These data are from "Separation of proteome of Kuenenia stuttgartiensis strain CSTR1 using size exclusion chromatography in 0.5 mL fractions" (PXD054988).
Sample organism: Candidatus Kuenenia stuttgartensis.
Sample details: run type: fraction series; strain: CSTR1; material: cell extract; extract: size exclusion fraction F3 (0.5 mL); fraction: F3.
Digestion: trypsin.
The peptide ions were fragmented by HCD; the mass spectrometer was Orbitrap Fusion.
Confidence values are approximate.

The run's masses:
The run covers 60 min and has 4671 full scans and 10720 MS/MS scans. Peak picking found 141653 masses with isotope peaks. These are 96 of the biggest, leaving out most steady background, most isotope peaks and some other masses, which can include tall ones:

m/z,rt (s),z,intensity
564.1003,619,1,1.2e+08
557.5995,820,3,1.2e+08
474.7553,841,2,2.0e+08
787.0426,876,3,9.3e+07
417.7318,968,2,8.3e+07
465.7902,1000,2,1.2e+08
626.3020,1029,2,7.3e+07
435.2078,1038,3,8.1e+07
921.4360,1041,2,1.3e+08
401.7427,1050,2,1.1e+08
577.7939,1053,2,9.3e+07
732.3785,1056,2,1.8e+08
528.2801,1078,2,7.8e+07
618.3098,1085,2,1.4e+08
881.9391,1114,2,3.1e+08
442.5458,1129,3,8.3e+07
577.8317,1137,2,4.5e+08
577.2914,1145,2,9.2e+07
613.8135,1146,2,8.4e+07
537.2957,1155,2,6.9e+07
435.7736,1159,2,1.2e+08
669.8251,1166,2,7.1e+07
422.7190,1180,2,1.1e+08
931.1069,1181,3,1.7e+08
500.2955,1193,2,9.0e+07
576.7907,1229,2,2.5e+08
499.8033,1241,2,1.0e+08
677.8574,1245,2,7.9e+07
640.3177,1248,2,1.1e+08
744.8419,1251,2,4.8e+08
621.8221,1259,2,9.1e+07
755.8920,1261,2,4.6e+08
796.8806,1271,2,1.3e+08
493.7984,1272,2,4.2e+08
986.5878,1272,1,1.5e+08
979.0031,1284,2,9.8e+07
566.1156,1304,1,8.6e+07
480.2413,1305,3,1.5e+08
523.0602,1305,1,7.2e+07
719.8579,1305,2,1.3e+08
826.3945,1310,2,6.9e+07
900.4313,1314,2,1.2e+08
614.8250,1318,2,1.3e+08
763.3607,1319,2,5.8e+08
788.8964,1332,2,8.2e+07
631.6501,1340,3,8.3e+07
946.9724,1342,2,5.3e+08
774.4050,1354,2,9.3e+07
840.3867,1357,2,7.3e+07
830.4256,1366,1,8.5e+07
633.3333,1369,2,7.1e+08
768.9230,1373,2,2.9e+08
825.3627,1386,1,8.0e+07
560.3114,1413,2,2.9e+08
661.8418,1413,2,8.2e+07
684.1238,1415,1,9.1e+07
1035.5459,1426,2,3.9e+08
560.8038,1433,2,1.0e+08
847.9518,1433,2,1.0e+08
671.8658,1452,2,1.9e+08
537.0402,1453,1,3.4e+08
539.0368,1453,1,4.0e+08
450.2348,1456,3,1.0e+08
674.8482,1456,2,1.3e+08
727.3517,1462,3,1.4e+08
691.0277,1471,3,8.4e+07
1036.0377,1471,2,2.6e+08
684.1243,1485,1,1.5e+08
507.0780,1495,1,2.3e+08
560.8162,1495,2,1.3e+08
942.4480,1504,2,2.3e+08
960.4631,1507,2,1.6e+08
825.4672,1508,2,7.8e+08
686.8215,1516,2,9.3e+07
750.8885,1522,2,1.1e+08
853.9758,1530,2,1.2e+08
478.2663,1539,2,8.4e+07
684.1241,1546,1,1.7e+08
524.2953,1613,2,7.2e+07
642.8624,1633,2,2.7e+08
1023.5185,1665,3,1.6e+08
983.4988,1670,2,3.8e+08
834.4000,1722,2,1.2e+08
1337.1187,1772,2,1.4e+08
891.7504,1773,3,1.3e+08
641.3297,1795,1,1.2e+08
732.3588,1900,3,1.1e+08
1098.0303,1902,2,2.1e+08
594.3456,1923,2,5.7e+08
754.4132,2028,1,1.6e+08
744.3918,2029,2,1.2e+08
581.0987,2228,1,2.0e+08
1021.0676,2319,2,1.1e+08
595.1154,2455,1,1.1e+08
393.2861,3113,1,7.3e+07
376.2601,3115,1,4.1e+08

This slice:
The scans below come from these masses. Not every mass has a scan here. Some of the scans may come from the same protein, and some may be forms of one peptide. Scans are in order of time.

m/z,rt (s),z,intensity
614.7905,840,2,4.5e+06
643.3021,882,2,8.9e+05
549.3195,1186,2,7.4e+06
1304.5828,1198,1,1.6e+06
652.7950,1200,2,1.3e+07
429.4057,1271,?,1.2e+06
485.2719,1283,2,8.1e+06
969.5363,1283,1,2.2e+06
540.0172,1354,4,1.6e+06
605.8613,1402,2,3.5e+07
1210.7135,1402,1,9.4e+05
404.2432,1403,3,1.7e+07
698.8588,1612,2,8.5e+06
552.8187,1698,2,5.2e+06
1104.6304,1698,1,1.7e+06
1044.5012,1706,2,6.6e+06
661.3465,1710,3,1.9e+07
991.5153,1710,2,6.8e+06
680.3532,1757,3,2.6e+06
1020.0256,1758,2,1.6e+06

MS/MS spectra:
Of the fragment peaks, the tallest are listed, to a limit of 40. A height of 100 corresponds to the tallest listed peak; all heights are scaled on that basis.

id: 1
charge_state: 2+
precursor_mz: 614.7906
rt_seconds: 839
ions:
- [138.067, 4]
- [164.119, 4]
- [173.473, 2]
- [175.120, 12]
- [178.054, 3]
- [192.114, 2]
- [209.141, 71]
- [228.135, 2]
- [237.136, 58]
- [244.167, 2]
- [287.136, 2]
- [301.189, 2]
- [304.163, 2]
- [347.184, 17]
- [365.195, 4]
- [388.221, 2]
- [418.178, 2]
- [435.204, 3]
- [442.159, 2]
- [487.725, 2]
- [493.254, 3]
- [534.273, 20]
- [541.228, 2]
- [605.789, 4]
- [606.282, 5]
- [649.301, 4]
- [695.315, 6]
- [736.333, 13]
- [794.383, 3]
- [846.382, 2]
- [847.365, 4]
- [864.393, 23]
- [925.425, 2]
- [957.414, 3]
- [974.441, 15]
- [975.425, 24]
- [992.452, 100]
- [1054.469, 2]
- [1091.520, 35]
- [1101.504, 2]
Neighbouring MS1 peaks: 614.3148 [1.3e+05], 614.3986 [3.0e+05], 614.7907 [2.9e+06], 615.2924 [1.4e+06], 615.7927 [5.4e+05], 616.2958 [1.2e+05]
Sequence: HVQQSDVMER
P(correct): 99%
Fragment matches:
mz,ion
175.120,y1
209.141,a2
228.135,VQ internal
237.136,b2
287.136,y2-NH3
304.163,y2
347.184,b3-H2O
365.195,b3
418.178,y3-NH3
435.204,y3
487.725,y8-H2O++
493.254,b4
534.273,y4
605.789,parent-H2O++
606.282,parent-NH3++
649.301,y5
695.315,b6
736.333,y6
794.383,b7
846.382,y7-H2O
847.365,y7-NH3
864.393,y7
925.425,b8
974.441,y8-H2O
975.425,y8-NH3
992.452,y8
1054.469,b9
1091.520,y9

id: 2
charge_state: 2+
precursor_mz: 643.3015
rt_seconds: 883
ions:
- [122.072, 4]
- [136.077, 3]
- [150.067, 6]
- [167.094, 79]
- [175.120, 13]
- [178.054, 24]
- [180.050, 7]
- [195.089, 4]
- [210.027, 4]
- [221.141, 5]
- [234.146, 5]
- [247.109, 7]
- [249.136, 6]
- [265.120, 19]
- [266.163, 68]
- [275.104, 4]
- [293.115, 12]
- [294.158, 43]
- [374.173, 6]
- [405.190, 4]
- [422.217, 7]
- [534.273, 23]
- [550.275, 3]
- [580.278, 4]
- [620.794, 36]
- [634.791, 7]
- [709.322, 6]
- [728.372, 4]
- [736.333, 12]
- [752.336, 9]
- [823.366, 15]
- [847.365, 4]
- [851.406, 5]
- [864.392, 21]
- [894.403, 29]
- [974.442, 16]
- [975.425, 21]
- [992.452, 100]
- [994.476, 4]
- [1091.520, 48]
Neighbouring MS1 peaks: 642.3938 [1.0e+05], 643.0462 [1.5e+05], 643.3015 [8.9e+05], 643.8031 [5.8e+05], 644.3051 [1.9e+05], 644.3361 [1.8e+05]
Relative to scan 1, the neutral mass is about 57.02 Da heavier. Shared peaks include that scan's y1, y4, y6, y7, y8 and y9. Shifted by that mass: scan 1's b2 to 294.158, b3 to 422.217, b4 to 550.275, b6 to 752.336, b7 to 851.406.
Sequence: H[+57.0215]VQQSDVMER
P(correct): 70%
Close rivals: [+57.0215]-HVQQSDVMER, probability 15%
Fragment matches under the best match:
mz,ion
167.094,a1
175.120,y1
266.163,a2
294.158,b2
405.190,b3-NH3
422.217,b3
534.273,y4
550.275,b4
634.791,parent-NH3++
736.333,y6
752.336,b6
847.365,y7-NH3
851.406,b7
864.392,y7
974.442,y8-H2O
975.425,y8-NH3
992.452,y8
1091.520,y9

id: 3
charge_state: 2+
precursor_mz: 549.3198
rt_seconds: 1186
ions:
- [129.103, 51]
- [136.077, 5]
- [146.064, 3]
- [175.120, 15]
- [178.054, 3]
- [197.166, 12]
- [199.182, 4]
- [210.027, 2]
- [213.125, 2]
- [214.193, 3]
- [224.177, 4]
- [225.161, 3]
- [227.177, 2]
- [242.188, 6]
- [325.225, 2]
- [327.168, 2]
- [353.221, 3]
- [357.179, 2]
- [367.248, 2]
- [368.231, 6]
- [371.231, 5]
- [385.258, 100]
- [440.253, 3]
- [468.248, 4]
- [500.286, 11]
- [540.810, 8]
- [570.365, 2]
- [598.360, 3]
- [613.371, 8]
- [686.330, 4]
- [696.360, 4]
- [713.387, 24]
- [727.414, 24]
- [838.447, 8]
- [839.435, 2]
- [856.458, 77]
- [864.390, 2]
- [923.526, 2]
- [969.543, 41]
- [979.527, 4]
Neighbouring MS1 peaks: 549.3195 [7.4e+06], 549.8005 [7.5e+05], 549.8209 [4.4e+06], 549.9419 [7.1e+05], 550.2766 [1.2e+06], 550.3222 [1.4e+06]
Sequence: KIENIDPLR
P(correct): 99%
Fragment matches:
mz,ion
175.120,y1
214.193,a2
224.177,b2-H2O
225.161,b2-NH3
242.188,b2
353.221,b3-H2O
357.179,IEN internal
367.248,y3-H2O
368.231,y3-NH3
371.231,b3
385.258,y3
468.248,b4-NH3
500.286,y4
540.810,parent-NH3++
570.365,a5
598.360,b5
613.371,y5
696.360,b6-NH3
713.387,b6
727.414,y6
838.447,y7-H2O
839.435,y7-NH3
856.458,y7
923.526,b8
969.543,y8

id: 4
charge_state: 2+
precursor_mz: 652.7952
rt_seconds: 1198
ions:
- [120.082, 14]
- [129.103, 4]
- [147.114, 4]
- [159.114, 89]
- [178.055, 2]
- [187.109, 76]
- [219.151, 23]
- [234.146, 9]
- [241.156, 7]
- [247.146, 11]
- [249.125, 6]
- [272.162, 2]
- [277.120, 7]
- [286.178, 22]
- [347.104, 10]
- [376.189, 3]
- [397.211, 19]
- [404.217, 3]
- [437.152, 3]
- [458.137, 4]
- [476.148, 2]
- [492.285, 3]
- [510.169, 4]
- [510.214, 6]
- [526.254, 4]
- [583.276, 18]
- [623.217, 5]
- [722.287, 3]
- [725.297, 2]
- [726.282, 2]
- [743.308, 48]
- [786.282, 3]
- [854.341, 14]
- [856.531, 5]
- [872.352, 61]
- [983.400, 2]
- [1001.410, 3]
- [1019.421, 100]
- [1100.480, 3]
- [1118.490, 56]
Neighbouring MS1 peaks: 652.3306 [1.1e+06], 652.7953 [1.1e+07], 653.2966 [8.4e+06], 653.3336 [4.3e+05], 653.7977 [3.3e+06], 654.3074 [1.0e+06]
Sequence: SVVFEC[+57.0215]GEYSK
P(correct): 99%
Fragment matches:
mz,ion
120.082,imm(F)
129.103,y1-H2O
147.114,y1
159.114,a2
187.109,b2
219.151,VF-CO internal
234.146,y2
247.146,VF internal
249.125,FE-CO internal
277.120,FE internal
286.178,b3
347.104,EC[+57.0215]G internal
376.189,VFE internal
397.211,y3
437.152,FEC[+57.0215] internal
476.148,EC[+57.0215]GE internal
510.169,C[+57.0215]GEY internal
510.214,y8++
526.254,y4
583.276,y5
725.297,y6-H2O
726.282,y6-NH3
743.308,y6
854.341,y7-H2O
872.352,y7
1001.410,y8-H2O
1019.421,y8
1100.480,y9-H2O
1118.490,y9

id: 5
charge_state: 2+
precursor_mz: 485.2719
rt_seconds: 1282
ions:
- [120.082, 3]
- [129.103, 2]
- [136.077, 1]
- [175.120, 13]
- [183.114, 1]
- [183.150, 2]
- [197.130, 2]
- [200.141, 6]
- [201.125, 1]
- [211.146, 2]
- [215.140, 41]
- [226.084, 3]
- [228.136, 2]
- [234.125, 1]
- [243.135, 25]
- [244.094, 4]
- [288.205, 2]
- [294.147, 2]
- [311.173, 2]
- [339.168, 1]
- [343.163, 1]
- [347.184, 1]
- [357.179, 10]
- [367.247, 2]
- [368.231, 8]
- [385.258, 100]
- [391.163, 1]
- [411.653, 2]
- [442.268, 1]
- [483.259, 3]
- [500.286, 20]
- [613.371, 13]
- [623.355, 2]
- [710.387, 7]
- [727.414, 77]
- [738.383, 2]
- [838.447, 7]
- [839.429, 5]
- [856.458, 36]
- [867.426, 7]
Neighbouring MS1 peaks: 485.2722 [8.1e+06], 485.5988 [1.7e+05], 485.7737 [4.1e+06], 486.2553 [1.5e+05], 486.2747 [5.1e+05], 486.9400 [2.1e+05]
Compared with scan 3, this peptide measures about 128.10 Da lighter. Recurring here: that scan's y1, y3, y4, y5, y6 and y7. Moved by the same mass: scan 3's b3 to 243.135 (b2 here).
Sequence: IENIDPLR
P(correct): 99%
Fragment matches:
mz,ion
175.120,y1
183.150,PL-CO internal
200.141,NI-CO internal
211.146,PL internal
215.140,a2
226.084,EN-H2O internal
228.136,NI internal
243.135,b2
244.094,EN internal
288.205,y2
339.168,b3-H2O
343.163,NID internal
357.179,b3
367.247,y3-H2O
368.231,y3-NH3
385.258,y3
483.259,y4-NH3
500.286,y4
613.371,y5
710.387,y6-NH3
727.414,y6
838.447,y7-H2O
839.429,y7-NH3
856.458,y7

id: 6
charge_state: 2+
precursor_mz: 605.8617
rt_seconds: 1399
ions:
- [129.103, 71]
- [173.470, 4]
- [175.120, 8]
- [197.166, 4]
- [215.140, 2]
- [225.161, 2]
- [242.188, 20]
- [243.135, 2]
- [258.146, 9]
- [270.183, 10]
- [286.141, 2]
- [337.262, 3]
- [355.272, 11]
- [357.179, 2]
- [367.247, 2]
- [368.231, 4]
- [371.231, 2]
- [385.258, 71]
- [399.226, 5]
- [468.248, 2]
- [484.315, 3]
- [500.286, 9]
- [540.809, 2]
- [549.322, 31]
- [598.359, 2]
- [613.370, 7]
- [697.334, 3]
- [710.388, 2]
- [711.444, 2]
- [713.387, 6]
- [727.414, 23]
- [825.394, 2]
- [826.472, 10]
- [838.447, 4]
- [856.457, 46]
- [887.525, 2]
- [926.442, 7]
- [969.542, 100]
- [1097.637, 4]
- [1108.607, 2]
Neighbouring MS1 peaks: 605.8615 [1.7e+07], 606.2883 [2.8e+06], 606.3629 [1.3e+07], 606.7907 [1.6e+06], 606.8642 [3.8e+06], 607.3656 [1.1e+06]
Relative to scan 3, this peptide measures about 113.08 Da heavier. Shared peaks include scan 3's y1, y3, y4, y5, y6, y7 and y8. Shifted by that mass: that scan's b2 to 355.272 (b3 here), b3 to 484.315 (b4 here), b5 to 711.444 (b6 here), b6 to 826.472 (b7 here).
Sequence: IKIENIDPLR
P(correct): 99%
Fragment matches:
mz,ion
175.120,y1
215.140,IE-CO internal
225.161,b2-NH3
242.188,b2
243.135,IE internal
337.262,b3-H2O
355.272,b3
357.179,IEN internal
367.247,y3-H2O
368.231,y3-NH3
371.231,KIE internal
385.258,y3
484.315,b4
500.286,y4
540.809,y9-NH3++
549.322,y9++
598.359,b5
613.370,y5
710.388,y6-NH3
711.444,b6
727.414,y6
826.472,b7
838.447,y7-H2O
856.457,y7
969.542,y8
1097.637,y9

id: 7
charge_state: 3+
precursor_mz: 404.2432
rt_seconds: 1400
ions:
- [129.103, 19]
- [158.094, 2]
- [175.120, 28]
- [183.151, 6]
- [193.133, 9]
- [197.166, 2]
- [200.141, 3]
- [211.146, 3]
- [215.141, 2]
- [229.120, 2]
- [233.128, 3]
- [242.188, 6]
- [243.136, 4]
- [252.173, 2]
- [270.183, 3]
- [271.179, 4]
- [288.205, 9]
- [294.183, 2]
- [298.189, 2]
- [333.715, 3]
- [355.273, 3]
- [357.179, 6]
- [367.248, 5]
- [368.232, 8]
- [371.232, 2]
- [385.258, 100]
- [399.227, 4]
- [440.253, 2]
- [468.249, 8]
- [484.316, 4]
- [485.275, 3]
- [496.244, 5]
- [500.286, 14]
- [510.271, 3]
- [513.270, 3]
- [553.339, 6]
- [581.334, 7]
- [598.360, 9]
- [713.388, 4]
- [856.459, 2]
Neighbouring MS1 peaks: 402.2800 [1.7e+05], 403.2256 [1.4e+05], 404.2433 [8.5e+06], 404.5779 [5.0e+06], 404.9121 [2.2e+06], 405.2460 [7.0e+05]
Same neutral mass as scan 6, in a different charge state and at about the same time. Shared peaks include scan 6's b2, b3, b4, b5, y1, y3, y4 and y7.
Sequence: IKIENIDPLR
P(correct): 99%
Fragment matches:
mz,ion
158.094,y1-NH3
175.120,y1
183.151,PL-CO internal
193.133,y3++
211.146,PL internal
215.141,IE-CO internal
229.120,ID internal
242.188,b2
243.136,IE internal
271.179,y2-NH3
288.205,y2
355.273,b3
357.179,IEN internal
367.248,y3-H2O
368.232,y3-NH3
371.232,KIE internal
385.258,y3
484.316,b4
485.275,y8++
500.286,y4
581.334,b5-NH3
598.360,b5
856.459,y7

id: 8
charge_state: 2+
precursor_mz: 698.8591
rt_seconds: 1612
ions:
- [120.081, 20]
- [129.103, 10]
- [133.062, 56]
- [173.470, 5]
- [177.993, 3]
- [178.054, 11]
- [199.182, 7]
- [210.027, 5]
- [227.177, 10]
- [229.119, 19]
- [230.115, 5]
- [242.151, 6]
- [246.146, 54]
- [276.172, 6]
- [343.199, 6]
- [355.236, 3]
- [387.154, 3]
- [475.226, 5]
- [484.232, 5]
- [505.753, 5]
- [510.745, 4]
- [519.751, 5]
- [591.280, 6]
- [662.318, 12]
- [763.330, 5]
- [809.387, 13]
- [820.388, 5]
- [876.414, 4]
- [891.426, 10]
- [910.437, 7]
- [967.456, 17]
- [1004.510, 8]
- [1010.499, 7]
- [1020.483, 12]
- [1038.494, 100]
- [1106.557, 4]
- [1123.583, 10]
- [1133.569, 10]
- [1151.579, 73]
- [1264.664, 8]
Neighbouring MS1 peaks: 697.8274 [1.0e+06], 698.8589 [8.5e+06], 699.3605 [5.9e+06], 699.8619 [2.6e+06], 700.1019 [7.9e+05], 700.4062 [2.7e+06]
Sequence: FKGEEAFTGAILN
P(correct): 99%
Fragment matches:
mz,ion
120.081,imm(F)
133.062,y1
199.182,IL-CO internal
227.177,IL internal
229.119,y2-NH3
230.115,TGA internal
242.151,GAI internal
246.146,y2
276.172,b2
343.199,TGAI internal
355.236,GAIL internal
387.154,GEEA internal
475.226,b9-H2O++
484.232,b9++
510.745,b10-H2O++
519.751,b10++
591.280,b5
662.318,b6
809.387,b7
910.437,b8
967.456,b9
1010.499,a10
1020.483,b10-H2O
1038.494,b10
1123.583,a11
1133.569,b11-H2O
1151.579,b11
1264.664,b12

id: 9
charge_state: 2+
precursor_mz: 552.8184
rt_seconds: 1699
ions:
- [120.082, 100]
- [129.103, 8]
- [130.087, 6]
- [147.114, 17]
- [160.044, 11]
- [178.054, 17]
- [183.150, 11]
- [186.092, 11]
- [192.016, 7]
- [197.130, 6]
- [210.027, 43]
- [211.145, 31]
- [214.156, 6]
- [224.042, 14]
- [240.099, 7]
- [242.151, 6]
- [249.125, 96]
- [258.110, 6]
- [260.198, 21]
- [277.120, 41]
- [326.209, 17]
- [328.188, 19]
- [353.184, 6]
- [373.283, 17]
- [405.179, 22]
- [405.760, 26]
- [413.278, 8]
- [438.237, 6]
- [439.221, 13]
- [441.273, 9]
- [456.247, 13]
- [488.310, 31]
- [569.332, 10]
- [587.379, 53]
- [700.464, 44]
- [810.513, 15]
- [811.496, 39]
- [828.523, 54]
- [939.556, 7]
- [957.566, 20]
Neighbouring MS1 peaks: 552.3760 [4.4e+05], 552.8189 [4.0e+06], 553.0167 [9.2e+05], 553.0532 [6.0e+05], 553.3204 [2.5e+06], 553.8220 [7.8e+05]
Sequence: FEQIVDILK
P(correct): 99%
Fragment matches:
mz,ion
120.082,imm(F)
129.103,y1-H2O
130.087,y1-NH3
147.114,y1
214.156,QI-CO internal
240.099,EQ-H2O internal
242.151,QI internal
249.125,a2
258.110,EQ internal
260.198,y2
277.120,b2
328.188,IVD internal
373.283,y3
405.179,b3
405.760,y7-H2O++
441.273,IVDI internal
456.247,QIVD internal
488.310,y4
587.379,y5
700.464,y6
810.513,y7-H2O
811.496,y7-NH3
828.523,y7
939.556,y8-H2O
957.566,y8

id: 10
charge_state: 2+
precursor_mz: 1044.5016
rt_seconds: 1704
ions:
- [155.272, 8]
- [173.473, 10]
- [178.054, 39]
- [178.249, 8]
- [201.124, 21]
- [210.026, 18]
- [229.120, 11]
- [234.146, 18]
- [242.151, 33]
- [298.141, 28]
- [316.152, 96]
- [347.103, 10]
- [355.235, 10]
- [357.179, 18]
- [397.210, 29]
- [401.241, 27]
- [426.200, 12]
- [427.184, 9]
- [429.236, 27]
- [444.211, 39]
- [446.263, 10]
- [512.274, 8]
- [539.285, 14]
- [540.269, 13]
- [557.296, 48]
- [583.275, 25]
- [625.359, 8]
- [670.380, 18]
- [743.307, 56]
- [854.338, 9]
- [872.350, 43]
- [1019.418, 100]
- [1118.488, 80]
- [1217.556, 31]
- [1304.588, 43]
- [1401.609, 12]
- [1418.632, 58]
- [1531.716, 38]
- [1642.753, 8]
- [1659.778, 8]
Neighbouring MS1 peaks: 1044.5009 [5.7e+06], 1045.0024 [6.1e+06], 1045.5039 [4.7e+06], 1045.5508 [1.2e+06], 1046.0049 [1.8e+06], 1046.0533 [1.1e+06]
Relative to scan 4, this peptide measures about 783.41 Da heavier. Recurring here: that scan's y2, y3, y5, y6, y7, y8 and y9.
Sequence: ISDLQLNSVVFEC[+57.0215]GEYSK
P(correct): 99%
Fragment matches:
mz,ion
201.124,b2
229.120,DL internal
234.146,y2
242.151,LQ internal
298.141,b3-H2O
316.152,b3
347.103,EC[+57.0215]G internal
355.235,LQL internal
357.179,DLQ internal
397.210,y3
401.241,a4
429.236,b4
444.211,SDLQ internal
539.285,b5-H2O
540.269,b5-NH3
557.296,b5
583.275,y5
670.380,b6
743.307,y6
854.338,y7-H2O
872.350,y7
1019.418,y8
1118.488,y9
1217.556,y10
1304.588,y11
1401.609,y12-NH3
1418.632,y12
1531.716,y13
1642.753,y14-NH3
1659.778,y14

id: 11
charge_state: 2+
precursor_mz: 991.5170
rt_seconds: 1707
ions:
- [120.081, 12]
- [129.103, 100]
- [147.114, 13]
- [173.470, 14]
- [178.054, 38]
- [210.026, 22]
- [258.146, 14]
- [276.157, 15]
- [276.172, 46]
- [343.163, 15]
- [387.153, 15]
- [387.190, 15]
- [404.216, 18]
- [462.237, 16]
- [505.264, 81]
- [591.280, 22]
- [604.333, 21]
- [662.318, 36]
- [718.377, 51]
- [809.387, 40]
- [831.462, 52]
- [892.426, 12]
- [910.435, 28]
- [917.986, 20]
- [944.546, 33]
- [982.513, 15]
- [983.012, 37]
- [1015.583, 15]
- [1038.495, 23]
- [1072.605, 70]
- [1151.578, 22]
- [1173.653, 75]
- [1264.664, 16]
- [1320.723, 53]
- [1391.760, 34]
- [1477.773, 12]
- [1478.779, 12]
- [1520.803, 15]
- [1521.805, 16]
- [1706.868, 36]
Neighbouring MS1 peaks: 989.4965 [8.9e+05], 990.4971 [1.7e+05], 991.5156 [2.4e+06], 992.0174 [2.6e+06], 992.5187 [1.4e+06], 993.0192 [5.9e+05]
Against scan 8, the neutral mass is about 585.32 Da heavier. Recurring here: that scan's b2, b5, b6, b7, b8, b10, b11 and b12. Shifted by that mass: that scan's y1 to 718.377 (y6 here), y2 to 831.462 (y7 here).
Sequence: FKGEEAFTGAILNVTQEK
P(correct): 99%
Fragment matches:
mz,ion
120.081,imm(F)
129.103,y1-H2O
147.114,y1
258.146,y2-H2O
276.157,y2
276.172,b2
387.153,GEEA internal
387.190,y3-NH3
404.216,y3
462.237,b4
505.264,y4
591.280,b5
604.333,y5
662.318,b6
718.377,y6
809.387,b7
831.462,y7
892.426,b8-H2O
910.435,b8
917.986,y17++
944.546,y8
982.513,parent-H2O++
983.012,parent-NH3++
1015.583,y9
1038.495,b10
1072.605,y10
1151.578,b11
1173.653,y11
1264.664,b12
1320.723,y12
1391.760,y13
1477.773,b14
1478.779,b14 isotope
1520.803,y14
1521.805,y14 isotope

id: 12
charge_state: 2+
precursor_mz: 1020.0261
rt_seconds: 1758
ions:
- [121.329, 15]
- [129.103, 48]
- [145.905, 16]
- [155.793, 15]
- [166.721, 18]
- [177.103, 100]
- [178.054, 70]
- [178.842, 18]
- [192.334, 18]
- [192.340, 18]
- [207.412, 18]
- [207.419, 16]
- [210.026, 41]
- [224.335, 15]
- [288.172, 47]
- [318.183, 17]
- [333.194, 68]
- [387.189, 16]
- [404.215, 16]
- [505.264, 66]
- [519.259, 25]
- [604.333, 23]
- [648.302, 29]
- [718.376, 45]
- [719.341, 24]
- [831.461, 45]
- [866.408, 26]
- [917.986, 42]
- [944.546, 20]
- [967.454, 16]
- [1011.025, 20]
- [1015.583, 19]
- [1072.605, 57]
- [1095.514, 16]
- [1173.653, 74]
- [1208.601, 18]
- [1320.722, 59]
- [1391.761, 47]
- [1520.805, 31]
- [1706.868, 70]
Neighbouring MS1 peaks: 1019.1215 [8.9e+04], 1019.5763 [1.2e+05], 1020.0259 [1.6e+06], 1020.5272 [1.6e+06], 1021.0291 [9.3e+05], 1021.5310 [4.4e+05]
Compared with scan 11, this peptide measures about 57.02 Da heavier. Recurring here: that scan's y8, y9, y10, y11, y12, y13, y14 and y17++. Shifted by that mass: scan 11's b2 to 333.194, b4 to 519.259, b5 to 648.302, b6 to 719.341, b7 to 866.408.
Sequence: [+57.0215]-FKGEEAFTGAILNVTQEK
P(correct): 85%
Fragment matches:
mz,ion
129.103,y1-H2O
177.103,a1
333.194,b2
387.189,y3-NH3
404.215,y3
505.264,y4
519.259,b4
604.333,y5
648.302,b5
718.376,y6
719.341,b6
831.461,y7
866.408,b7
917.986,y17++
944.546,y8
967.454,b8
1011.025,parent-H2O++
1015.583,y9
1072.605,y10
1095.514,b10
1173.653,y11
1208.601,b11
1320.722,y12
1391.761,y13
1520.805,y14
1706.868,y16

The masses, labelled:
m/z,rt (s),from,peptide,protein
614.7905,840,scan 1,HVQQSDVMER,Uncharacterized protein (Q1Q2S9)
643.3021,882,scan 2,H[+57.0215]VQQSDVMER (site uncertain),Uncharacterized protein (Q1Q2S9)
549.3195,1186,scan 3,KIENIDPLR,Uncharacterized protein (Q1Q2S9)
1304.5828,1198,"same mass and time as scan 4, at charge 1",SVVFEC[+57.0215]GEYSK,Uncharacterized protein (Q1Q2S9)
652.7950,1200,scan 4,SVVFEC[+57.0215]GEYSK,Uncharacterized protein (Q1Q2S9)
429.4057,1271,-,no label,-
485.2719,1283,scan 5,IENIDPLR,Uncharacterized protein (Q1Q2S9)
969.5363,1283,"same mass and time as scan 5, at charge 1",IENIDPLR,Uncharacterized protein (Q1Q2S9)
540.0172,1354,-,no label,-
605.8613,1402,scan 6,IKIENIDPLR,Uncharacterized protein (Q1Q2S9)
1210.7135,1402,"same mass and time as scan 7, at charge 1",IKIENIDPLR,Uncharacterized protein (Q1Q2S9)
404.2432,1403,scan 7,IKIENIDPLR,Uncharacterized protein (Q1Q2S9)
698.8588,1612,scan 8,FKGEEAFTGAILN,Uncharacterized protein (Q1Q2S9)
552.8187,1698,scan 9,FEQIVDILK,Uncharacterized protein (Q1Q2S9)
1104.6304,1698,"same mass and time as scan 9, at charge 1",FEQIVDILK,Uncharacterized protein (Q1Q2S9)
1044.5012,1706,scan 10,ISDLQLNSVVFEC[+57.0215]GEYSK,Uncharacterized protein (Q1Q2S9)
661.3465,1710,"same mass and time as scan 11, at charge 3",FKGEEAFTGAILNVTQEK,Uncharacterized protein (Q1Q2S9)
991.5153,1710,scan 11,FKGEEAFTGAILNVTQEK,Uncharacterized protein (Q1Q2S9)
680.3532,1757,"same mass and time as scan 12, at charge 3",[+57.0215]-FKGEEAFTGAILNVTQEK,Uncharacterized protein (Q1Q2S9)
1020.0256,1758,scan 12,[+57.0215]-FKGEEAFTGAILNVTQEK,Uncharacterized protein (Q1Q2S9)

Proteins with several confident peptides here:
- Scans 1, 2, 3, 4, 5, 6, 7, 8, 9, 10, 11 and 12: 9 peptides of Uncharacterized protein (kuste3558, Q1Q2S9, Kuenenia stuttgartiensis). These scans cover residues 149-157, 167-176, 190-217 and 223-240 of its 569 residues.